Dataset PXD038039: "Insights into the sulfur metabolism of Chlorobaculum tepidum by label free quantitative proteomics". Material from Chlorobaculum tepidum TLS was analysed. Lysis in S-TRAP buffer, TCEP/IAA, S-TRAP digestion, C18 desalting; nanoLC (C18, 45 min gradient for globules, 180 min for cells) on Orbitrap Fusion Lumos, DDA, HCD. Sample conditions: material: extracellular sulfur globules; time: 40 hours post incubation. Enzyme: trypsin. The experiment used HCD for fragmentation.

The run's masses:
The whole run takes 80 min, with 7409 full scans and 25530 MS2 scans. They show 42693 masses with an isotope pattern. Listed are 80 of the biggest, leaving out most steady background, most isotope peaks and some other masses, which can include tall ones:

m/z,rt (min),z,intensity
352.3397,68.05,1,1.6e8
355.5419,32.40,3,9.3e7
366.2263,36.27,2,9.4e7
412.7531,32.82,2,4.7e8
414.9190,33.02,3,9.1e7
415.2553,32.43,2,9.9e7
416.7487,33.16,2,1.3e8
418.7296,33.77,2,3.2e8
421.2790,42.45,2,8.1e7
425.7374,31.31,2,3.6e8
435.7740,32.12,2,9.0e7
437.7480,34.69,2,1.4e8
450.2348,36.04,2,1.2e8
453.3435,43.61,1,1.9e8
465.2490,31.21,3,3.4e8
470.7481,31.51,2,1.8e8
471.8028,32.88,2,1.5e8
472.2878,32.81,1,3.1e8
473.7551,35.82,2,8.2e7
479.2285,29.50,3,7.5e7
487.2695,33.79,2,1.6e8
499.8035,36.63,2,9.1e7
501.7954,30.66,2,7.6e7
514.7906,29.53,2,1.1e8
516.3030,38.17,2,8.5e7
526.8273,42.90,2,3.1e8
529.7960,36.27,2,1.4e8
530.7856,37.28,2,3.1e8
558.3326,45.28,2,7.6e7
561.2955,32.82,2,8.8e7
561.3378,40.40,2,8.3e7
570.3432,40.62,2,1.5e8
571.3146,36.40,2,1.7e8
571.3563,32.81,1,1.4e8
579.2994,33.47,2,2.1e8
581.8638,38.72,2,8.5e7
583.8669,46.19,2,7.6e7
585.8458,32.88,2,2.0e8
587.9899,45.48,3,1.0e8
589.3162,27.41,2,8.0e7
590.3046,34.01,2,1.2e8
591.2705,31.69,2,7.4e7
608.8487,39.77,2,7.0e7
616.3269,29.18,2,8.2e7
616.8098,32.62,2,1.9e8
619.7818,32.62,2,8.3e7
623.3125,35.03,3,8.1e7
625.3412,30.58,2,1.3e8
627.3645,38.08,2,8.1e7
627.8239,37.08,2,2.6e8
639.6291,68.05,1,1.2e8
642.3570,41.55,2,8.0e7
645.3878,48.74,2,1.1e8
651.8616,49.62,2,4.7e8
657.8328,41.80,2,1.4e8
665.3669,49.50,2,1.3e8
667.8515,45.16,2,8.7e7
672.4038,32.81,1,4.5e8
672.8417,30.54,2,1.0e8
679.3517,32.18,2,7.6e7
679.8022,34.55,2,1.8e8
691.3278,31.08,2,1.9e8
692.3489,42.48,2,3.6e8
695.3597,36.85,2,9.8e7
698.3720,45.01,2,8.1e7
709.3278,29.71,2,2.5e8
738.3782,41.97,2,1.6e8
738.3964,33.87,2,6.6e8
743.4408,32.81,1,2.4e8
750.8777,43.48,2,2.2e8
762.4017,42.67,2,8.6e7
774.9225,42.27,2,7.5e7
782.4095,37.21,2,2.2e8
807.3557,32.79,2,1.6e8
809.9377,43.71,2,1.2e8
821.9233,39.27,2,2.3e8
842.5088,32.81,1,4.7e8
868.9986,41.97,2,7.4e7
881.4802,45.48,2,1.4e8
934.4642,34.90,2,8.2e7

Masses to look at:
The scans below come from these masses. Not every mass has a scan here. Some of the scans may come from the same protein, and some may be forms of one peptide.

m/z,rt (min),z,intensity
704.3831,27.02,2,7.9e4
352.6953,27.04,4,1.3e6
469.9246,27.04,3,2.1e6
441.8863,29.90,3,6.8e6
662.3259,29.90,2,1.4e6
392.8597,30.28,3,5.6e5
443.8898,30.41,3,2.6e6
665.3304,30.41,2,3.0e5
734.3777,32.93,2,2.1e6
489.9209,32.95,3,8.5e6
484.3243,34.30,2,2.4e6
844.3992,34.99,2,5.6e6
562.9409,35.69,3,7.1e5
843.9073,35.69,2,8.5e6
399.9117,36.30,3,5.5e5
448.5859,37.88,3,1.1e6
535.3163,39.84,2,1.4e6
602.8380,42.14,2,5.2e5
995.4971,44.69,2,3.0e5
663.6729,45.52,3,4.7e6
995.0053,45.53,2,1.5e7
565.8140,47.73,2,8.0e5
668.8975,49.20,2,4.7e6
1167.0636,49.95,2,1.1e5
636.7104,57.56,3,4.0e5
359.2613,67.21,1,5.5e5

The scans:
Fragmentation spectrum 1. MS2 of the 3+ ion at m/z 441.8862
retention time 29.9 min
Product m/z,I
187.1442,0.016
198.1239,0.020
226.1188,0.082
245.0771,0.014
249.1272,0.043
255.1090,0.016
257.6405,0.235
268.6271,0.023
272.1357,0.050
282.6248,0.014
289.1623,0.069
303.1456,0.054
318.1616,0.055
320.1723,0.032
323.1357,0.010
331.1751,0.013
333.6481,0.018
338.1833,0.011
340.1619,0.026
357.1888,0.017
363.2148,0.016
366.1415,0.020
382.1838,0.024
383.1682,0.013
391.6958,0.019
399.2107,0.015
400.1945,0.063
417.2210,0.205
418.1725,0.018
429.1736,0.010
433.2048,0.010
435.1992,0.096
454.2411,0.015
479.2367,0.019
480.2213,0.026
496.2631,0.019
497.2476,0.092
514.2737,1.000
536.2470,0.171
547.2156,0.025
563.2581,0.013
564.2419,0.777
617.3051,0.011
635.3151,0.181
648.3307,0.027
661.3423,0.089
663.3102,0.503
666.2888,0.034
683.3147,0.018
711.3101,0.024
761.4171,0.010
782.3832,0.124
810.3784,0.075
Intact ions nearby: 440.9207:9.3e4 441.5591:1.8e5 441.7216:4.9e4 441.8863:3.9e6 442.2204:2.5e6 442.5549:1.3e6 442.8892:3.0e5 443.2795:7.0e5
Leading candidate: YRDEVFPQNR 99%
Protein: Amine oxidase domain-containing protein (CT1357, Q8KCQ6)
Fragment ions:
  514.2737 y4
  564.2419 b4
  663.3102 b5
  257.6405 y4(2+)
  417.2210 y3
  635.3151 a5
  536.2470 a4
  782.3832 a6
  435.1992 b3
  497.2476 y4-NH3
  661.3423 y5
  226.1188 internal-PQ
  810.3784 b6
  289.1623 y2
  400.1945 y3-NH3
  303.1456 b2-NH3
  272.1357 y2-NH3
  249.1272 y4-NH3(2+)
  320.1723 b2
  340.1619 internal-PQN
  547.2156 b4-NH3
  198.1239 internal-PQ-CO
  496.2631 y4-H2O
  418.1725 b3-NH3
  399.2107 y3-H2O
  245.0771 internal-DE
  282.6248 b4(2+)
  331.1751 y5(2+)

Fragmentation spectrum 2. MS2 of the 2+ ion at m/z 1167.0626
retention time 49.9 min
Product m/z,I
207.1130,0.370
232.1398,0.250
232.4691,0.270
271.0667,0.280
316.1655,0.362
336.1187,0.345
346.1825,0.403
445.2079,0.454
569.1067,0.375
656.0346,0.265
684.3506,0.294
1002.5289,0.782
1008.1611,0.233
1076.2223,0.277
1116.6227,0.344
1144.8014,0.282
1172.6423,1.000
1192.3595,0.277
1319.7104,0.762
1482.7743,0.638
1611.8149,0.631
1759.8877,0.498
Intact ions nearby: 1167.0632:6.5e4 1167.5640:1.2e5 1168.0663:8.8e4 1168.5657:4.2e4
Leading candidate: AYGDPAFEYFGINTSQLINGR 90%
Protein: Amine oxidase domain-containing protein (CT1357, Q8KCQ6)
Fragment ions:
  1172.6423 y11
  1002.5289 y9
  1319.7104 y12
  1482.7743 y13
  1611.8149 y14
  445.2079 internal-PAFE
  346.1825 y3
  207.1130 a2
  316.1655 internal-PAF
  336.1187 internal-YGD
  232.1398 y2

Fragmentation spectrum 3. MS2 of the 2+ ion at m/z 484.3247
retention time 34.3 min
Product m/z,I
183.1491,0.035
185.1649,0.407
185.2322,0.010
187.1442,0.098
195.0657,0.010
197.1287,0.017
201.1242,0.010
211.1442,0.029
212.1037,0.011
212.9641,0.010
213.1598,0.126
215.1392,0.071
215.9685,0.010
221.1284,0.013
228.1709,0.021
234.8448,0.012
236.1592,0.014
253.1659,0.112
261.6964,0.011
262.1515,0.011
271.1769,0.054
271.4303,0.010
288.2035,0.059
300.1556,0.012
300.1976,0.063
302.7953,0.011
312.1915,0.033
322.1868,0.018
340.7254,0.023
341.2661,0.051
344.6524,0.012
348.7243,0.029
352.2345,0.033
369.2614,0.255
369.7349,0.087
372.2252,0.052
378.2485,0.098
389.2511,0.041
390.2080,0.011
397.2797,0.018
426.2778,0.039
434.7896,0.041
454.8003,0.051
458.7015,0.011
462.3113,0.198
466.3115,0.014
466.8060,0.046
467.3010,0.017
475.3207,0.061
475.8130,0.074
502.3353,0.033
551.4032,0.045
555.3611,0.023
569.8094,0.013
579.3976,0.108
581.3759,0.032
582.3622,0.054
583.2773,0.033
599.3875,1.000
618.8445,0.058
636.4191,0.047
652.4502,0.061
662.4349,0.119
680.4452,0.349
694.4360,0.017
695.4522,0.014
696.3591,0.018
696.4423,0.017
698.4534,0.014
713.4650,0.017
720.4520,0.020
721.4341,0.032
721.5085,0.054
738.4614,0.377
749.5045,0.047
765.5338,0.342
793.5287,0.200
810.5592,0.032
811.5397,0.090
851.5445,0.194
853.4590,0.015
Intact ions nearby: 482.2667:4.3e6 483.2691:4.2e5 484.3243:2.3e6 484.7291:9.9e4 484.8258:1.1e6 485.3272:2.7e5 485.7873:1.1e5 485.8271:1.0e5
Leading candidate: VIRPITIR 99%
Protein: Amine oxidase domain-containing protein (CT1357, Q8KCQ6)
Fragment ions:
  599.3875 y5
  185.1649 a2
  738.4614 y6-NH3
  680.4452 b6
  765.5338 a7
  369.2614 b3
  793.5287 b7
  851.5445 y7-NH3
  213.1598 b2
  662.4349 b6-H2O
  579.3976 b5
  187.1442 internal-IT-CO
  378.2485 y6(2+)
  369.7349 y6-NH3(2+)
  475.8130 p-NH3(2+)
  215.1392 internal-IT
  300.1976 y5(2+)
  652.4502 a6
  475.3207 p-H2O(2+)
  288.2035 y2
  271.1769 y2-NH3
  582.3622 y5-NH3
  372.2252 y3-NH3
  341.2661 a3
  551.4032 a5
  389.2511 y3
  434.7896 y7(2+)
  426.2778 y7-NH3(2+)
  183.1491 internal-PI-CO
  352.2345 b3-NH3
  502.3353 y4
  312.1915 internal-PIT
  581.3759 y5-H2O
  211.1442 internal-PI
  340.7254 b6(2+)
  197.1287 internal-IT-H2O
  466.3115 b4

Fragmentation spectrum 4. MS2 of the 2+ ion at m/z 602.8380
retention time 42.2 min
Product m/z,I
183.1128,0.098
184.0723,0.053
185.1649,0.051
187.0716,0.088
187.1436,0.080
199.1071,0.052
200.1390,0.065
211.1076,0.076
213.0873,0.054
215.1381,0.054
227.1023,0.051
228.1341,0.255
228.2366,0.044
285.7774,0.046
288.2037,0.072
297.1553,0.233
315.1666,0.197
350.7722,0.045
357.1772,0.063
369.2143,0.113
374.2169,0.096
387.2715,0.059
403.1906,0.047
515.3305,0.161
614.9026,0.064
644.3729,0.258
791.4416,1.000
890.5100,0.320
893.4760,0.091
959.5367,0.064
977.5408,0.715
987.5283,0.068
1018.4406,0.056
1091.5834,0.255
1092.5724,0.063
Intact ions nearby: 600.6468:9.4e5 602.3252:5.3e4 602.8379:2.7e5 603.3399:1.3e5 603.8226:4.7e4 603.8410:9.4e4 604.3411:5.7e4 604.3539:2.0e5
Leading candidate: INSVFEQVIR 99%
Protein: Leucyl/phenylalanyl-tRNA--protein transferase (aat, Q8KFI0)
Fragment ions:
  791.4416 y6
  977.5408 y8
  890.5100 y7
  644.3729 y5
  228.1341 b2
  1091.5834 y9
  297.1553 b3-H2O
  315.1666 b3
  515.3305 y4
  211.1076 b2-NH3
  288.2037 y2
  200.1390 a2
  959.5367 y8-H2O
  357.1772 internal-EQV
  387.2715 y3

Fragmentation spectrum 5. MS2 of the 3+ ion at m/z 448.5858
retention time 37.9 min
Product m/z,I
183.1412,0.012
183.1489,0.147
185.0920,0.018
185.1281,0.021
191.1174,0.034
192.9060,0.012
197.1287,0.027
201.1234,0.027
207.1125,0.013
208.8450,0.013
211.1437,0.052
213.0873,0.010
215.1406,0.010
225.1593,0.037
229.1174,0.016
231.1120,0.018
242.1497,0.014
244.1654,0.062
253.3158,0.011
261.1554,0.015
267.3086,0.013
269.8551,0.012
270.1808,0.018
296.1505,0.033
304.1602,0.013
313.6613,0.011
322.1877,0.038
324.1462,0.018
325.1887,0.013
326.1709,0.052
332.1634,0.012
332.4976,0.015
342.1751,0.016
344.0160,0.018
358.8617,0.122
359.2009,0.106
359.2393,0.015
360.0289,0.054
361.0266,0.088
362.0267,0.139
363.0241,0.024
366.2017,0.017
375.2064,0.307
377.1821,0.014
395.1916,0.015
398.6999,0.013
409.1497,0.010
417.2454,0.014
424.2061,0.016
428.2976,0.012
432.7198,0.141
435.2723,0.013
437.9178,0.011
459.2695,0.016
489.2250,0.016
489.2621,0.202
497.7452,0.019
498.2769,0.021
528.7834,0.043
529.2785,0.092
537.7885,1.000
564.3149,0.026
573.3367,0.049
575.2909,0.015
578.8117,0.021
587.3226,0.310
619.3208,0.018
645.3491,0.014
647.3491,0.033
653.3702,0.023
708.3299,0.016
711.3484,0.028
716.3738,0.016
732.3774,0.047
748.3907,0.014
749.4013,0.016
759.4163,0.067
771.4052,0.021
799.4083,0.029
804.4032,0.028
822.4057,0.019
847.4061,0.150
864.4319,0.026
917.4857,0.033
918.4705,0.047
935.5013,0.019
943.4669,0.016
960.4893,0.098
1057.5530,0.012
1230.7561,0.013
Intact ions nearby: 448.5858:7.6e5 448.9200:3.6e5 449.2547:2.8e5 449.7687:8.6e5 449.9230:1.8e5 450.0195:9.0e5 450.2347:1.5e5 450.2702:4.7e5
Leading candidate: AVVPLDSFRPSR 99%
Protein: Leucyl/phenylalanyl-tRNA--protein transferase (aat, Q8KFI0)
Fragment ions:
  537.7885 y9(2+)
  587.3226 y10(2+)
  375.2064 y6(2+)
  489.2621 y8(2+)
  847.4061 y7-NH3
  183.1489 internal-PL-CO
  432.7198 y7(2+)
  358.8617 y9(3+)
  359.2009 y3
  960.4893 y8-NH3
  529.2785 y9-NH3(2+)
  326.1709 internal-PLD
  211.1437 internal-PL
  732.3774 y6-NH3
  528.7834 y9-H2O(2+)
  201.1234 internal-LD-CO
  197.1287 internal-VP
  864.4319 y7
  578.8117 y10-NH3(2+)
  498.2769 y4-NH3
  270.1808 b3
  185.0920 internal-PS
  366.2017 y6-H2O(2+)
  716.3738 internal-PLDSFR
  229.1174 internal-LD
  749.4013 y6
  342.1751 y3-NH3
  424.2061 y7-NH3(2+)
  645.3491 y5-NH3
Probably mixed in: AIM(ox)ELFR, 2+, precursor 448.24. Ions: b2 185.1281, y2 322.1877, b3 332.1634, y3 435.2723, y4 564.3149, y5 711.3484

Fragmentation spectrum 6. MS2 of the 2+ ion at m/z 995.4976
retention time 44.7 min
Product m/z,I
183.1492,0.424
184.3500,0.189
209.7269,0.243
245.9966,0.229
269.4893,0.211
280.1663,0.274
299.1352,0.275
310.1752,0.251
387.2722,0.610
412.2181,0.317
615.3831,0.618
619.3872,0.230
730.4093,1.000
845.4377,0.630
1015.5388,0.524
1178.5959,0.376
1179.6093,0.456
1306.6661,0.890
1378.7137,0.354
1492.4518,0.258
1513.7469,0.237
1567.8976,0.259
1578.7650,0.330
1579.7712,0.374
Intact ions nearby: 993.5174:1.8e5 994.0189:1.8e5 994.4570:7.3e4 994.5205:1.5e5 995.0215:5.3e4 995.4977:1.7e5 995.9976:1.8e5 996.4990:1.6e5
Leading candidate: NSPLSNAGAYGLN(deam)DLDIVR 99%
Protein: Amine oxidase domain-containing protein (CT1357, Q8KCQ6)
Fragment ions:
  730.4093 y6
  1306.6661 y12
  845.4377 y7
  615.3831 y5
  387.2722 y3
  1015.5388 y9
  1179.6093 y10 13C
  1178.5959 y10
  1579.7712 y15 13C
  1578.7650 y15
  412.2181 b4
  299.1352 b3

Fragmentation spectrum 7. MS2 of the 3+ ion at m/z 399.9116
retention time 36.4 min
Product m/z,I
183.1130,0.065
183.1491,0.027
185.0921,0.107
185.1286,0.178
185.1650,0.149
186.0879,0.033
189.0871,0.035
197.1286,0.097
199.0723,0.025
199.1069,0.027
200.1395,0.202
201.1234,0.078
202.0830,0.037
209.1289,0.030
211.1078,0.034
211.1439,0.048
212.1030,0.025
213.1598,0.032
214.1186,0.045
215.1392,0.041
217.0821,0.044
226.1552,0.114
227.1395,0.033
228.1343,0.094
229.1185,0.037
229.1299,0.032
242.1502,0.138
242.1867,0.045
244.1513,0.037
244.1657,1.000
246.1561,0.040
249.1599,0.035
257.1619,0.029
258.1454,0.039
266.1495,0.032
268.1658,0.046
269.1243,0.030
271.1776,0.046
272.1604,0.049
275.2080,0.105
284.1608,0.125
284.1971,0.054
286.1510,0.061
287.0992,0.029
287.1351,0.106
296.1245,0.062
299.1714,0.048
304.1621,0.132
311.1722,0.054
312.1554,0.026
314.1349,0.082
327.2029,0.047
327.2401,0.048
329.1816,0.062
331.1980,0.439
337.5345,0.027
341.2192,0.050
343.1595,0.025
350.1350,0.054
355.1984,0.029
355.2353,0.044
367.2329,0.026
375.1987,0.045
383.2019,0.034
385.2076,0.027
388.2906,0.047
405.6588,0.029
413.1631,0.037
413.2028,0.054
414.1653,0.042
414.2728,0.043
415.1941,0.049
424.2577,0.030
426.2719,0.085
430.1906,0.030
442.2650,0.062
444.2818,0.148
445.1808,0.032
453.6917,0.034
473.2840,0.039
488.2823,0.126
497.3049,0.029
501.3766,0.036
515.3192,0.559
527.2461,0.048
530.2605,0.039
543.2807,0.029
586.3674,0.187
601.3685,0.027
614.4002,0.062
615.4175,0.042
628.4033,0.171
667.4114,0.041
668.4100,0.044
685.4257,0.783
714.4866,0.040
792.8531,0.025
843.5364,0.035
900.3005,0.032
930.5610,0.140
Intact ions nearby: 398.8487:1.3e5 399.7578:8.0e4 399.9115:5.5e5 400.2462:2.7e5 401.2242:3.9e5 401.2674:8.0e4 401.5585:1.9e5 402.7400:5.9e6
Leading candidate: GIPSEVNLLKK 90%
Protein: P-II family protein (CT0985, Q8KDR0)
Fragment ions:
  930.5610 y8
  275.2080 y2
  388.2906 y3
  327.2029 a4
  268.1658 b3
  615.4175 y5
  714.4866 y6
  501.3766 y4
  843.5364 y7
  355.1984 b4
Probably mixed in: LGIALSPK, 2+, precursor 399.76. Ions: y2 244.1657, b3 284.1971, y3 331.1980, b4 355.2353, y4 444.2818, y5 515.3192, y6 628.4033, y7 685.4257

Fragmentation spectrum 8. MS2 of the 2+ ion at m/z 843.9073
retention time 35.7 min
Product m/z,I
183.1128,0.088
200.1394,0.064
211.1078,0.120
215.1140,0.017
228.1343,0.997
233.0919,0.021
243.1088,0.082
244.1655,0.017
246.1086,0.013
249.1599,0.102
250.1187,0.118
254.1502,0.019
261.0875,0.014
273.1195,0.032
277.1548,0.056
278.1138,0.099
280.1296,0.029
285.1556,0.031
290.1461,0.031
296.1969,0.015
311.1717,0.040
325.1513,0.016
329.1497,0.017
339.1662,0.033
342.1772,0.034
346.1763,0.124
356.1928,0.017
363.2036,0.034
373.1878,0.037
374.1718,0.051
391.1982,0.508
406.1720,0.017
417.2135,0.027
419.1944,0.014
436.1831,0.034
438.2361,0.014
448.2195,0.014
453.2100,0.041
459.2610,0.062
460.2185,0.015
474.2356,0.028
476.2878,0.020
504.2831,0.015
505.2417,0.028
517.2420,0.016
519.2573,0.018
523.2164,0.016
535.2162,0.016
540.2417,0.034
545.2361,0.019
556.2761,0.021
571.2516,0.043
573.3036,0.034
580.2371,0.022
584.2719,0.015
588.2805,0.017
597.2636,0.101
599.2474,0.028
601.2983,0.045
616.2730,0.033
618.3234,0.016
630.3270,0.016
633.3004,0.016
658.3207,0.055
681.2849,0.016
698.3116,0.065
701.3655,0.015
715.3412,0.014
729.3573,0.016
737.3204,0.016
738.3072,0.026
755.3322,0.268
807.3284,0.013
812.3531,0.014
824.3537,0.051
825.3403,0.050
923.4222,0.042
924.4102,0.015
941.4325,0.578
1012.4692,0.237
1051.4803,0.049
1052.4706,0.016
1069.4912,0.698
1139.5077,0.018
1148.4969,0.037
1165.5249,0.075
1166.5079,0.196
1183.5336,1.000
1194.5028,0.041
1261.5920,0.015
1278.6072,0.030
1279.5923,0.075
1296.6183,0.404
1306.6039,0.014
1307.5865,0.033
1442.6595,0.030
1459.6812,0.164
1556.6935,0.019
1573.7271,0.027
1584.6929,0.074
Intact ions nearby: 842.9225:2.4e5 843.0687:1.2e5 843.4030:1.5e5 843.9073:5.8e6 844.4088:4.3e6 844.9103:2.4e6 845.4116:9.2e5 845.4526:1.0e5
Leading candidate: INYLNGAVSGTGSYDR 99%
Protein: Amine oxidase domain-containing protein (CT1357, Q8KCQ6)
Fragment ions:
  1183.5336 y12
  228.1343 b2
  1069.4912 y11
  941.4325 y9
  391.1982 b3
  1296.6183 y13
  755.3322 y7
  1012.4692 y10
  1166.5079 y12-NH3
  1459.6812 y14
  211.1078 b2-NH3
  250.1187 internal-NY-CO
  249.1599 internal-YL-CO
  597.2636 y5
  278.1138 internal-NY
  243.1088 internal-NGA
  1279.5923 y13-NH3
  1165.5249 y12-H2O
  698.3116 y6
  200.1394 a2
  277.1548 internal-YL
  658.3207 b6-NH3
  374.1718 b3-NH3
  824.3537 y8-H2O
  825.3403 y8-NH3
  1051.4803 y11-H2O
  601.2983 b5-NH3
  923.4222 y9-H2O
  453.2100 y3
  373.1878 b3-H2O
  436.1831 y3-NH3
  342.1772 internal-NGAV
  540.2417 y4
  363.2036 a3
  273.1195 y2-NH3
  290.1461 y2
  285.1556 internal-LNG
  1278.6072 y13-H2O
  1442.6595 y14-NH3
  505.2417 internal-NYLN
  1573.7271 y15
  738.3072 y7-NH3
  580.2371 y5-NH3
  476.2878 a4
  1556.6935 y15-NH3
  356.1928 internal-LNGA
  729.3573 b7-NH3
  1052.4706 y11-NH3
  737.3204 y7-H2O
  681.2849 y6-NH3
  523.2164 y4-NH3
  618.3234 b5
  504.2831 b4
  924.4102 y9-NH3
  448.2195 internal-YLNG
  246.1086 internal-SGT

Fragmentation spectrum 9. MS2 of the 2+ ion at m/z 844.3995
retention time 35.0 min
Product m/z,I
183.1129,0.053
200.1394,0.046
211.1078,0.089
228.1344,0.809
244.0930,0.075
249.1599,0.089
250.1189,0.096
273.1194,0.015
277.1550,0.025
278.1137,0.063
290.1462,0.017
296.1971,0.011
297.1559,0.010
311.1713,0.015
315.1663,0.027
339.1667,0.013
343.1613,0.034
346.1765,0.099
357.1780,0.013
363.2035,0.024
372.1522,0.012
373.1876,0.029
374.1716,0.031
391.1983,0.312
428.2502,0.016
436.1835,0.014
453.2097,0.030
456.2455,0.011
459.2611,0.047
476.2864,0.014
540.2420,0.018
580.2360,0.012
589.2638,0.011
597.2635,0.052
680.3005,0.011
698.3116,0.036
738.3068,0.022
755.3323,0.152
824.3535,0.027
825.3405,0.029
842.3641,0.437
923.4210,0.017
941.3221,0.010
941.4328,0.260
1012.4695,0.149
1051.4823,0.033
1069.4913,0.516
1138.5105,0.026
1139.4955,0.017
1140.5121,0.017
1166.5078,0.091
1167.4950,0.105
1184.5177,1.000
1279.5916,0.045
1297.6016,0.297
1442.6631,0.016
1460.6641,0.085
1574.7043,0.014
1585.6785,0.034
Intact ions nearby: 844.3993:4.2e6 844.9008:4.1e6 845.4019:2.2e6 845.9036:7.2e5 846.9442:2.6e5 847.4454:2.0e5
Compared with scan 8, the neutral mass is about 0.98 Da heavier. Recurring here: that scan's y3, y4, y5, y6, y7, y9, y10 and y11. Shifted by that mass: that scan's y12 to 1184.5177, y13 to 1297.6016, y14 to 1460.6641, y15 to 1574.7043.
Leading candidate: INYLN(deam)GAVSGTGSYDR 99%
Protein: Amine oxidase domain-containing protein (CT1357, Q8KCQ6)
Fragment ions:
  1184.5177 y12
  228.1344 b2
  1069.4913 y11
  842.3641 y8
  391.1983 b3
  1297.6016 y13
  941.4328 y9
  755.3323 y7
  1012.4695 y10
  1167.4950 y12-NH3
  250.1189 internal-NY-CO
  1166.5078 y12-H2O
  249.1599 internal-YL-CO
  211.1078 b2-NH3
  1460.6641 y14
  244.0930 internal-N(deam)GA
  278.1137 internal-NY
  597.2635 y5
  200.1394 a2
  1279.5916 y13-H2O
  698.3116 y6
  343.1613 internal-N(deam)GAV
  1051.4823 y11-H2O
  374.1716 b3-NH3
  453.2097 y3
  825.3405 y8-NH3
  373.1876 b3-H2O
  824.3535 y8-H2O
  315.1663 internal-GAVS
  277.1550 internal-YL
  363.2035 a3
  738.3068 y7-NH3
  540.2420 y4
  923.4210 y9-H2O
  290.1462 y2
  1442.6631 y14-H2O
  273.1194 y2-NH3
  436.1835 y3-NH3
  1574.7043 y15
  357.1780 internal-LN(deam)GA
  580.2360 y5-NH3
  680.3005 y6-H2O

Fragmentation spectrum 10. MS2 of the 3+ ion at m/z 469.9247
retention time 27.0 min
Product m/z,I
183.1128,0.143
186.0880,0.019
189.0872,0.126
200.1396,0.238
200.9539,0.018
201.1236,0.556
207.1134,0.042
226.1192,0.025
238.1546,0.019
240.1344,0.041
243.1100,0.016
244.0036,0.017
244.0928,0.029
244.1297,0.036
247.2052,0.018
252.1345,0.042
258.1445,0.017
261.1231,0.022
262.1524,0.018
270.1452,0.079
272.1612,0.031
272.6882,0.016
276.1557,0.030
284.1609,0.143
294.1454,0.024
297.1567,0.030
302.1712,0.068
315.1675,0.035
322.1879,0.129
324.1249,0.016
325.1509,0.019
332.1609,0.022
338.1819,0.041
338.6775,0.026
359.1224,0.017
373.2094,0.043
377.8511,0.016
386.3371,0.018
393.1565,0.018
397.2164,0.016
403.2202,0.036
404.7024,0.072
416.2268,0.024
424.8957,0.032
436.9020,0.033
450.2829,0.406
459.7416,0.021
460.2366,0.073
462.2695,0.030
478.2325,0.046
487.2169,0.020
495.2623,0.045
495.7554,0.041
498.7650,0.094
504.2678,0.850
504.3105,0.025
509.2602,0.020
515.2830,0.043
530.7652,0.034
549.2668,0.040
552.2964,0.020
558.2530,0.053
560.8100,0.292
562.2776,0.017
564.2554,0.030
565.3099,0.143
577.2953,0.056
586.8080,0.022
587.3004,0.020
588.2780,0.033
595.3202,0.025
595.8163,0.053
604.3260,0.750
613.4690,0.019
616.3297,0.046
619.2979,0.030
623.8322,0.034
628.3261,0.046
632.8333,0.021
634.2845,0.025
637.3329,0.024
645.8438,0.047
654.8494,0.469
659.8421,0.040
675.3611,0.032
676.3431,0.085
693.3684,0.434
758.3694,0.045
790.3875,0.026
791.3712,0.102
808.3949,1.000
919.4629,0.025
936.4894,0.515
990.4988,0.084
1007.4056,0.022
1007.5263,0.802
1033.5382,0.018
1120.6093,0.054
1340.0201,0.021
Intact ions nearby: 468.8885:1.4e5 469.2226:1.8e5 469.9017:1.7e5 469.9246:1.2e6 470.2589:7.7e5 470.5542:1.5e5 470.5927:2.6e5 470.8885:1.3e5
Leading candidate: VTSIAKDQDKFR 99%
Protein: Amine oxidase domain-containing protein (CT1357, Q8KCQ6)
Fragment ions:
  808.3949 y6
  504.2678 y8(2+)
  1007.5263 y8
  604.3260 y10(2+)
  201.1236 b2
  936.4894 y7
  654.8494 y11(2+)
  693.3684 y5
  450.2829 y3
  560.8100 y9(2+)
  200.1396 internal-AK
  284.1609 internal-TSI-H2O
  565.3099 y4
  183.1128 b2-H2O
  322.1879 y2
  189.0872 internal-TS
  791.3712 y6-NH3
  676.3431 y5-NH3
  990.4988 y8-NH3
  270.1452 b3-H2O
  460.2366 y7-NH3(2+)
  404.7024 y6(2+)
  302.1712 internal-TSI
  1120.6093 y9
  595.8163 y10-NH3(2+)
  645.8438 y11-H2O(2+)
  495.2623 y8-H2O(2+)
  373.2094 internal-TSIA
  338.1819 y5-H2O(2+)
  495.7554 y8-NH3(2+)
  244.1297 internal-KD
  403.2202 y10(3+)
  315.1675 internal-AKD
  436.9020 y11(3+)
  675.3611 y5-H2O
  272.1612 internal-SIA
  244.0928 internal-DQ
  790.3875 y6-H2O
  338.6775 y5-NH3(2+)
  919.4629 y7-NH3
  595.3202 y10-H2O(2+)
  459.7416 y7-H2O(2+)
  552.2964 y9-NH3(2+)
  487.2169 internal-KDQD
  359.1224 internal-DQD

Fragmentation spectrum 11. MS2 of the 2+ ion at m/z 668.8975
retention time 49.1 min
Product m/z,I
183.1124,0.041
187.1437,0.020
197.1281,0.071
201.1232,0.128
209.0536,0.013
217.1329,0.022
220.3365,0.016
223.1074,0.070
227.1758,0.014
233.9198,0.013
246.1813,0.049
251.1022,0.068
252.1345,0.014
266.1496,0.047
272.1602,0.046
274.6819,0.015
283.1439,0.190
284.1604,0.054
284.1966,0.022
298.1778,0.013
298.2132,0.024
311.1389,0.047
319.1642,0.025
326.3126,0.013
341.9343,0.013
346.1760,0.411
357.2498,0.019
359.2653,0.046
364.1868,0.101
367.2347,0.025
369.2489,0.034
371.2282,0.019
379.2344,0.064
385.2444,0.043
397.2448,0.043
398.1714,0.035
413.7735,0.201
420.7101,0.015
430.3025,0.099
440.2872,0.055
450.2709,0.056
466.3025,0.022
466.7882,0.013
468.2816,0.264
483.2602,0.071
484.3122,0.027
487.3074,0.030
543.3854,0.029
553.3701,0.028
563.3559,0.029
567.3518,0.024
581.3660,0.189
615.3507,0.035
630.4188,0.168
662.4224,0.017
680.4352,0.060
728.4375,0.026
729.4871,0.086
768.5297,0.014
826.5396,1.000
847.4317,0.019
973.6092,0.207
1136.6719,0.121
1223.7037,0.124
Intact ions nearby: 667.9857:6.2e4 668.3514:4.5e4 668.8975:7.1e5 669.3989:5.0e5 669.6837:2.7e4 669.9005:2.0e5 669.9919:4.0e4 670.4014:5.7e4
Leading candidate: ISYFPVSIAIVK 99%
Protein: Amine oxidase domain-containing protein (CT1357, Q8KCQ6)
Fragment ions:
  826.5396 y8
  346.1760 b3-H2O
  468.2816 internal-PVSIA
  973.6092 y9
  413.7735 y8(2+)
  283.1439 internal-YF-CO
  581.3660 internal-PVSIAI
  630.4188 y6
  201.1232 b2
  1223.7037 y11
  1136.6719 y10
  364.1868 b3
  430.3025 y4
  729.4871 y7
  197.1281 internal-PV
  223.1074 internal-SY-CO
  251.1022 internal-SY
  284.1604 internal-PVS
  246.1813 y2
  311.1389 internal-YF
  266.1496 internal-PVS-H2O
  359.2653 y3
  272.1602 internal-SIA
  385.2444 internal-SIAI
  397.2448 internal-PVSI
  183.1124 b2-H2O
  398.1714 internal-SYF
  487.3074 y9(2+)
  543.3854 y5
  298.2132 internal-IAI
  284.1966 internal-AIV
  371.2282 internal-VSIA

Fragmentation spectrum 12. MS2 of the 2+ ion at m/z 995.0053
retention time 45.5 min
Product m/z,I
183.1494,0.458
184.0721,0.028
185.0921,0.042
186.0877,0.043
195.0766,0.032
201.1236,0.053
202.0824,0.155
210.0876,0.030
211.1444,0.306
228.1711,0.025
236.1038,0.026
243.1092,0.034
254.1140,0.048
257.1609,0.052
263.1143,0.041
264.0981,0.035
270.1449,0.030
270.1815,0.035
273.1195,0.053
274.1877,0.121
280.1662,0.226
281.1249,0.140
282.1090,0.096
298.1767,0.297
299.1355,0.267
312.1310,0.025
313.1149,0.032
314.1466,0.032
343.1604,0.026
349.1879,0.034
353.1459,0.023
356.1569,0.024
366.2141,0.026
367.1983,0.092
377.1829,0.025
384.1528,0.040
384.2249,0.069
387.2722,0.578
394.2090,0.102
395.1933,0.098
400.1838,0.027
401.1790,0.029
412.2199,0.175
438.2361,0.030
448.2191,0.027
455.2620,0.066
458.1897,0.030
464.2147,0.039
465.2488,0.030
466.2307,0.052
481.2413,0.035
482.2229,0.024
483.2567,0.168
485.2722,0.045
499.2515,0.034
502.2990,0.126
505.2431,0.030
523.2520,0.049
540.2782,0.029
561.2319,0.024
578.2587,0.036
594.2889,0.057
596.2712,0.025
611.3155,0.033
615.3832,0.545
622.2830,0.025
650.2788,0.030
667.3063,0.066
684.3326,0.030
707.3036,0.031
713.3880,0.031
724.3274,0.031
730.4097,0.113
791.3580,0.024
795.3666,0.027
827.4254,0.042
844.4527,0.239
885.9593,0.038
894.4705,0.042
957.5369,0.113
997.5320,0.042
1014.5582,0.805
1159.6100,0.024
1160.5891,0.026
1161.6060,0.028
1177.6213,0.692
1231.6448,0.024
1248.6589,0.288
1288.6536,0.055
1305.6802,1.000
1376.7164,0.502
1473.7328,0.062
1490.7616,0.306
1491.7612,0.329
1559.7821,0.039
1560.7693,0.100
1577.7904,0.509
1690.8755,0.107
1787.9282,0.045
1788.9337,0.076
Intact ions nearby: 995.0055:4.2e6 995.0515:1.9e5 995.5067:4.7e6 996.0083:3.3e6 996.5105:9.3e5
Compared with scan 6, this peptide measures about 0.98 Da lighter. Recurring here: scan 6's b3, b4, y3, y5 and y6. Moved by the same mass: scan 6's y7 to 844.4527, y9 to 1014.5582, y10 to 1177.6213, y12 to 1305.6802, y15 to 1577.7904.
Leading candidate: NSPLSNAGAYGLNDLDIVR 99%
Protein: Amine oxidase domain-containing protein (CT1357, Q8KCQ6)
Fragment ions:
  1305.6802 y12
  1014.5582 y9
  1177.6213 y10
  387.2722 y3
  615.3832 y5
  1577.7904 y15
  1376.7164 y13
  183.1494 internal-PL-CO
  1491.7612 y14 13C
  1490.7616 y14
  211.1444 internal-PL
  298.1767 internal-SPL
  1248.6589 y11
  299.1355 b3
  844.4527 y7
  280.1662 internal-SPL-H2O
  412.2199 b4
  483.2567 internal-PLSNA
  202.0824 b2
  281.1249 b3-H2O
  502.2990 y4
  274.1877 y2
  730.4097 y6
  957.5369 y8
  1690.8755 y16
  394.2090 b4-H2O
  1560.7693 y15-NH3
  395.1933 b4-NH3
  282.1090 b3-NH3
  1788.9337 y17 13C
  384.2249 a4
  667.3063 b7-NH3
  1473.7328 y14-NH3
  1288.6536 y12-NH3
  273.1195 internal-SNA
  201.1236 internal-LS
  257.1609 y2-NH3
  1787.9282 y17
  485.2722 y4-NH3
  186.0877 internal-NA
  997.5320 y9-NH3
  185.0921 internal-SP
  827.4254 y7-NH3
  894.4705 y17(2+)
  1559.7821 y15-H2O
  885.9593 y17-NH3(2+)
  481.2413 b5-H2O
  499.2515 b5
  243.1092 internal-NAG
  314.1466 internal-NAGA
  724.3274 b8-NH3
  713.3880 y6-NH3
  458.1897 internal-NDLD
  684.3326 b7
  540.2782 internal-PLSNAG
  184.0721 b2-H2O
  448.2191 internal-YGLN
  795.3666 b9-NH3
  400.1838 internal-GLND
  1160.5891 y10-NH3
  343.1604 internal-LND
  596.2712 b6-NH3
  1159.6100 y10-H2O
  482.2229 b5-NH3

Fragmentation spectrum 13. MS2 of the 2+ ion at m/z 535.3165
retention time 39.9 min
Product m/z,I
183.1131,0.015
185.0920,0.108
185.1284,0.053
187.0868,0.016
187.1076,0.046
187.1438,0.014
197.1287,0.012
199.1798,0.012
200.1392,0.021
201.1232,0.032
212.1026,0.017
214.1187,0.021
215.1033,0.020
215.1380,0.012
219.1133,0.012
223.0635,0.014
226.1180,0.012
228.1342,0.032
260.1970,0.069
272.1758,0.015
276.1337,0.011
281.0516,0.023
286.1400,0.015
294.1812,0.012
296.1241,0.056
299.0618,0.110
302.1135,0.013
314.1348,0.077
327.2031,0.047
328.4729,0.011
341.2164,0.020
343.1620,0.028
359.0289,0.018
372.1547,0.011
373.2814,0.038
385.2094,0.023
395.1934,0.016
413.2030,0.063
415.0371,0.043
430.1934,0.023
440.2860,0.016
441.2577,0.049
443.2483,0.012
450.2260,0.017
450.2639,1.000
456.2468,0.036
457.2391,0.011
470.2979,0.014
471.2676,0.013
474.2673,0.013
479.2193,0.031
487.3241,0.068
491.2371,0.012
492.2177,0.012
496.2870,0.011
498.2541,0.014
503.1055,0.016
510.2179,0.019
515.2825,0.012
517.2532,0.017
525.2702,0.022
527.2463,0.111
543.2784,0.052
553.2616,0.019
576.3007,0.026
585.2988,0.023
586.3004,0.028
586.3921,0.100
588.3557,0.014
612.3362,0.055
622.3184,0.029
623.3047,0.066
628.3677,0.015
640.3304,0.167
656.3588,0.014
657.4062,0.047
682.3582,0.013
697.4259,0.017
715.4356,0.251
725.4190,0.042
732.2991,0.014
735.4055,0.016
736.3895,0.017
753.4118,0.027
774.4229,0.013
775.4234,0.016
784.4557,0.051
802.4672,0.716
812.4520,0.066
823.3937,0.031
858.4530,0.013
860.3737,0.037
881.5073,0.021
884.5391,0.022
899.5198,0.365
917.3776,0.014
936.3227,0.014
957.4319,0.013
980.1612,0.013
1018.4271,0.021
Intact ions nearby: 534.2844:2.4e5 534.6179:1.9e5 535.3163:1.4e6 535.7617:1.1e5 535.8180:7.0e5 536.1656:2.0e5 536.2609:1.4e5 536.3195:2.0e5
Against scan 7, the neutral mass is about 128.09 Da lighter. Moved by the same mass: scan 7's y3 to 260.1970 (y2 here), y4 to 373.2814 (y3 here), y5 to 487.3241 (y4 here), y6 to 586.3921 (y5 here), y7 to 715.4356 (y6 here).
Leading candidate: GIPSEVNLLK 99%
Protein: P-II family protein (CT0985, Q8KDR0)
Fragment ions:
  450.2639 y8(2+)
  802.4672 y7
  899.5198 y8
  715.4356 y6
  640.3304 internal-PSEVNL
  527.2463 internal-PSEVN
  185.0920 internal-PS
  586.3921 y5
  314.1348 internal-PSE
  260.1970 y2
  487.3241 y4
  413.2030 internal-PSEV
  296.1241 internal-PSE-H2O
  784.4557 y7-H2O
  441.2577 y8-H2O(2+)
  327.2031 internal-VNL
  373.2814 y3
  456.2468 internal-EVNL
  228.1342 internal-NL
  343.1620 internal-EVN
  430.1934 internal-SEVN
  881.5073 y8-H2O
  214.1187 internal-VN
  200.1392 internal-NL-CO
  341.2164 internal-NLL
  697.4259 y6-H2O
  440.2860 internal-VNLL
  470.2979 y4-NH3

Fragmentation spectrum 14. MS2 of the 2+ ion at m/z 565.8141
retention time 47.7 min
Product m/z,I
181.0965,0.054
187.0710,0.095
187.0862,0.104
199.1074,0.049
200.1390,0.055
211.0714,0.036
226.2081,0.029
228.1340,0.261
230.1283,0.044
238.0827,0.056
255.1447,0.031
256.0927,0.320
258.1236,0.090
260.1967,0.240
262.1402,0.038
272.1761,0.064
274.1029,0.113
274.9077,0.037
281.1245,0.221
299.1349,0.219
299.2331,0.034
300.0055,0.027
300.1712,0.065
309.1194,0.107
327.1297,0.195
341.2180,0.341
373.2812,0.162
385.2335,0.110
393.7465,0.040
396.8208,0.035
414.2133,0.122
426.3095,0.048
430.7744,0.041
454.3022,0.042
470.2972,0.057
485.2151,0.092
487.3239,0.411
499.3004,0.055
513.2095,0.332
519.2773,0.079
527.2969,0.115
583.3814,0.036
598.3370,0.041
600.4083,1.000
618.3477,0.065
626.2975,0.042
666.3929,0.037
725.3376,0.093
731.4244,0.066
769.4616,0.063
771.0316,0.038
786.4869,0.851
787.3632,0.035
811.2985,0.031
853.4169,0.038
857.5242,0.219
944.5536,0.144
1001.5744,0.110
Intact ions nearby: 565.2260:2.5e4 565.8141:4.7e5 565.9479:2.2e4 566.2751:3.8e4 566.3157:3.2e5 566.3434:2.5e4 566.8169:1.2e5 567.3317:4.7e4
Leading candidate: EGSAWLNLLK 99%
Protein: Amine oxidase domain-containing protein (CT1357, Q8KCQ6)
Fragment ions:
  600.4083 y5
  786.4869 y6
  487.3239 y4
  341.2180 internal-LNL
  513.2095 b5-H2O
  256.0927 b3-H2O
  228.1340 internal-LN
  260.1967 y2
  857.5242 y7
  327.1297 b4-H2O
  373.2812 y3
  944.5536 y8
  414.2133 internal-WLN
  527.2969 internal-WLNL
  274.1029 b3
  1001.5744 y9
  385.2335 y6-NH3(2+)
  187.0710 b2
  258.1236 internal-AW
  300.1712 internal-WL
  272.1761 internal-WL-CO
  769.4616 y6-NH3
  470.2972 y4-NH3
  200.1390 internal-LN-CO
  230.1283 internal-AW-CO
  626.2975 b6-H2O
  454.3022 internal-LNLL
  393.7465 y6(2+)
  853.4169 b8-H2O
  583.3814 y5-NH3

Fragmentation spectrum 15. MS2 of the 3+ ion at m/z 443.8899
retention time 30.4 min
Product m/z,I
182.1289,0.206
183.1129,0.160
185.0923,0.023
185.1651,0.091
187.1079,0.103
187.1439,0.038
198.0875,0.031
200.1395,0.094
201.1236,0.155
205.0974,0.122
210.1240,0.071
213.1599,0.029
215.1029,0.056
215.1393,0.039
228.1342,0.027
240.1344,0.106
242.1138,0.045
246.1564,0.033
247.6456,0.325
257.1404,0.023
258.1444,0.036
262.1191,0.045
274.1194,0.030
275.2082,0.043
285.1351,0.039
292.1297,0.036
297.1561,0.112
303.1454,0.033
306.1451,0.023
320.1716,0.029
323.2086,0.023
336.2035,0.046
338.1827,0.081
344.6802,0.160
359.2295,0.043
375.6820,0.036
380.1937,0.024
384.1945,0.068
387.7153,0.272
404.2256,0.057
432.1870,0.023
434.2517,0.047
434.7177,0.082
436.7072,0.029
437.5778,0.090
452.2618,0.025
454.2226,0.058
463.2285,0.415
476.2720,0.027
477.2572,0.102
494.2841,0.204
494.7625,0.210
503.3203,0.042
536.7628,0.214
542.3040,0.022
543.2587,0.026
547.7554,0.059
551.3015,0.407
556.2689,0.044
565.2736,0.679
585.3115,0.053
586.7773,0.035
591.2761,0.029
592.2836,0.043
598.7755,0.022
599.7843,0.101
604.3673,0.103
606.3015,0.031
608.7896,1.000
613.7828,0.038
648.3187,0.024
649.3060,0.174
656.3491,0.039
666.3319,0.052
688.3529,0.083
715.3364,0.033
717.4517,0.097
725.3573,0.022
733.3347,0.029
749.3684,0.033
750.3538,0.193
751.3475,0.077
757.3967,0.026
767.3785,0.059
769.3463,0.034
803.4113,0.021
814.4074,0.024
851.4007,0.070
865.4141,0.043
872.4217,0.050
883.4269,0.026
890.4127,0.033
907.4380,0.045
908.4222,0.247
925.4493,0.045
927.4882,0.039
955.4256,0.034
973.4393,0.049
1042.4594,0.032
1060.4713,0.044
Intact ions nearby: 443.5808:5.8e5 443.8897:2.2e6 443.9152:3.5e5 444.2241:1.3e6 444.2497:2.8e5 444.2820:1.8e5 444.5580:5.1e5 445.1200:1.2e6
Leading candidate: LSGFGTTGDYRR 99%
Protein: Amine oxidase domain-containing protein (CT1357, Q8KCQ6)
Fragment ions:
  608.7896 y11(2+)
  565.2736 y10(2+)
  463.2285 y8(2+)
  247.6456 y3(2+)
  908.4222 y8-NH3
  536.7628 y9(2+)
  494.2841 y3
  750.3538 y6-NH3
  649.3060 y5-NH3
  183.1129 b2-H2O
  201.1236 b2
  205.0974 internal-GF
  240.1344 b3-H2O
  477.2572 y3-NH3
  599.7843 y11-H2O(2+)
  434.7177 y7(2+)
  851.4007 y7-NH3
  384.1945 y6(2+)
  767.3785 y6
  454.2226 y8-H2O(2+)
  666.3319 y5
  262.1191 internal-GFG
  907.4380 y8-H2O
  925.4493 y8
  556.2689 y10-H2O(2+)
  592.2836 y4-NH3
  375.6820 y6-NH3(2+)
  258.1444 b3
  292.1297 internal-SGF
  749.3684 y6-H2O
  274.1194 internal-SGF-H2O
  320.1716 internal-YR
  476.2720 y3-H2O
  648.3187 y5-H2O
  306.1451 internal-FGT

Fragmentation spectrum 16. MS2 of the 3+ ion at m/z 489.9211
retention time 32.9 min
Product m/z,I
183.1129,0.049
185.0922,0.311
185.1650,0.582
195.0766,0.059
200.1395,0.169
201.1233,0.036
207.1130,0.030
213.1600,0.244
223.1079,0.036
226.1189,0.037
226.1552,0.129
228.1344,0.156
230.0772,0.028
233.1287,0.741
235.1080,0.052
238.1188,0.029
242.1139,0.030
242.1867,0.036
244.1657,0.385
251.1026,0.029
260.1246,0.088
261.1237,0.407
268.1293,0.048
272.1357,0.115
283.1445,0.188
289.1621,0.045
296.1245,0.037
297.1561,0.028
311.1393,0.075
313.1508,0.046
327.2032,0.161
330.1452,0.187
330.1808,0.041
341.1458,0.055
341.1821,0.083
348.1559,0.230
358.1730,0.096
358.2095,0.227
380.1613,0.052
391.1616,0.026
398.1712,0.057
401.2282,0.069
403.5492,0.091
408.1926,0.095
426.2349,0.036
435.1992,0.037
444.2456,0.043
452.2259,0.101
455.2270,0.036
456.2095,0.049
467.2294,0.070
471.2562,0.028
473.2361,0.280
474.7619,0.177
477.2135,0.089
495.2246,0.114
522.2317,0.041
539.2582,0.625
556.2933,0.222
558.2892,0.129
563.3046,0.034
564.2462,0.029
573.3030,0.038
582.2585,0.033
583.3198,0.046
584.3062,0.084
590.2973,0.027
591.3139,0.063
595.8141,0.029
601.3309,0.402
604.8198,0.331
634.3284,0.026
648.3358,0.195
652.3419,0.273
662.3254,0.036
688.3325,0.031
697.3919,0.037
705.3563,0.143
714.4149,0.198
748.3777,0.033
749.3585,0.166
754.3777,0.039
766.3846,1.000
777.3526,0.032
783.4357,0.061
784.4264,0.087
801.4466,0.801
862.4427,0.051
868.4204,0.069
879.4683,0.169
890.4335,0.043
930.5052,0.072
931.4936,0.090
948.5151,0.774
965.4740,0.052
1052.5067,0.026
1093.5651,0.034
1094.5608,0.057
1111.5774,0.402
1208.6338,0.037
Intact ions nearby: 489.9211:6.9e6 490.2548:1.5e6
Leading candidate: TASPYFSIKDNPK 99%
Protein: Amine oxidase domain-containing protein (CT1357, Q8KCQ6)
Fragment ions:
  801.4466 y7
  948.5151 y8
  1111.5774 y9
  601.3309 y5
  244.1657 y2
  604.8198 y10(2+)
  473.2361 y4
  348.1559 internal-SPY
  358.2095 y3
  556.2933 y9(2+)
  714.4149 y6
  648.3358 y11(2+)
  330.1452 internal-SPY-H2O
  474.7619 y8(2+)
  226.1552 y2-H2O
  495.2246 internal-SPYF
  358.1730 internal-KDN
  408.1926 internal-PYF
  403.5492 y10(3+)
  931.4936 y8-NH3
  260.1246 b3
  784.4264 y7-NH3
  584.3062 y5-NH3
  341.1821 y3-NH3
  930.5052 y8-H2O
  401.2282 y7(2+)
  783.4357 y7-H2O
  1094.5608 y9-NH3
  398.1712 internal-YFS
  380.1613 internal-YFS-H2O
  456.2095 y4-NH3
  583.3198 y5-H2O
  444.2456 internal-SIKD
  697.3919 y6-NH3
  1208.6338 y10
  455.2270 y4-H2O
  1093.5651 y9-H2O
  242.1139 b3-H2O
  595.8141 y10-H2O(2+)
  471.2562 internal-IKDN
Probably mixed in: VLNISYNR, 2+, precursor 489.77. Ions: b2 213.1600, y2 289.1621, b3 327.2032, y3 452.2259, y4 539.2582, y5 652.3419, y6 766.3846, y7 879.4683

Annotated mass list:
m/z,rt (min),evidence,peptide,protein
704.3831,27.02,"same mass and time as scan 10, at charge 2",VTSIAKDQDKFR,Amine oxidase domain-containing protein (Q8KCQ6)
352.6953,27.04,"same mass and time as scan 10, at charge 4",VTSIAKDQDKFR,Amine oxidase domain-containing protein (Q8KCQ6)
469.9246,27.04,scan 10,VTSIAKDQDKFR,Amine oxidase domain-containing protein (Q8KCQ6)
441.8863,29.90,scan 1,YRDEVFPQNR,Amine oxidase domain-containing protein (Q8KCQ6)
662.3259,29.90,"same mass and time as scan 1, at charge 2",YRDEVFPQNR,Amine oxidase domain-containing protein (Q8KCQ6)
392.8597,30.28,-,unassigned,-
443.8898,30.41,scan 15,LSGFGTTGDYRR,Amine oxidase domain-containing protein (Q8KCQ6)
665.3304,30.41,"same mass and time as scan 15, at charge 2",LSGFGTTGDYRR,Amine oxidase domain-containing protein (Q8KCQ6)
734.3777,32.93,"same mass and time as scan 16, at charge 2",TASPYFSIKDNPK,Amine oxidase domain-containing protein (Q8KCQ6)
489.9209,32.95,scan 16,TASPYFSIKDNPK,Amine oxidase domain-containing protein (Q8KCQ6)
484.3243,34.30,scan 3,VIRPITIR,Amine oxidase domain-containing protein (Q8KCQ6)
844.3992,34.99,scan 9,INYLN(deam)GAVSGTGSYDR,Amine oxidase domain-containing protein (Q8KCQ6)
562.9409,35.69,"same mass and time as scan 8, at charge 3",INYLNGAVSGTGSYDR,Amine oxidase domain-containing protein (Q8KCQ6)
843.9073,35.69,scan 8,INYLNGAVSGTGSYDR,Amine oxidase domain-containing protein (Q8KCQ6)
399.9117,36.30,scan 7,GIPSEVNLLKK,P-II family protein (Q8KDR0)
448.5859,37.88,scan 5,AVVPLDSFRPSR,aat
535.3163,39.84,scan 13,GIPSEVNLLK,P-II family protein (Q8KDR0)
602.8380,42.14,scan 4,INSVFEQVIR,aat
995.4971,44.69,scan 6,NSPLSNAGAYGLN(deam)DLDIVR,Amine oxidase domain-containing protein (Q8KCQ6)
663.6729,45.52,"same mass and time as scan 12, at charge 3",NSPLSNAGAYGLNDLDIVR,Amine oxidase domain-containing protein (Q8KCQ6)
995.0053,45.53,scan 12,NSPLSNAGAYGLNDLDIVR,Amine oxidase domain-containing protein (Q8KCQ6)
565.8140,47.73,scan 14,EGSAWLNLLK,Amine oxidase domain-containing protein (Q8KCQ6)
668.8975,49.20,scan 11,ISYFPVSIAIVK,Amine oxidase domain-containing protein (Q8KCQ6)
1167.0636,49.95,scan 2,AYGDPAFEYFGINTSQLINGR,Amine oxidase domain-containing protein (Q8KCQ6)
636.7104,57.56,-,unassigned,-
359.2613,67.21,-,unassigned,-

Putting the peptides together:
- Scans 1, 2, 3, 6, 8, 9, 10, 11, 12, 14, 15 and 16: 10 peptides of Amine oxidase domain-containing protein (CT1357, Q8KCQ6). These scans cover residues 69-89, 96-105, 164-171, 228-255, 283-304, 312-330, 358-370 and 403-414 of its 437 residues.
- Scans 4 and 5: 2 peptides of Leucyl/phenylalanyl-tRNA--protein transferase (aat, Q8KFI0). These scans cover residues 35-46 and 61-70 of its 194 residues.
- Scans 7 and 13: 2 peptides of P-II family protein (CT0985, Q8KDR0). These scans cover residues 48-58 of its 113 residues.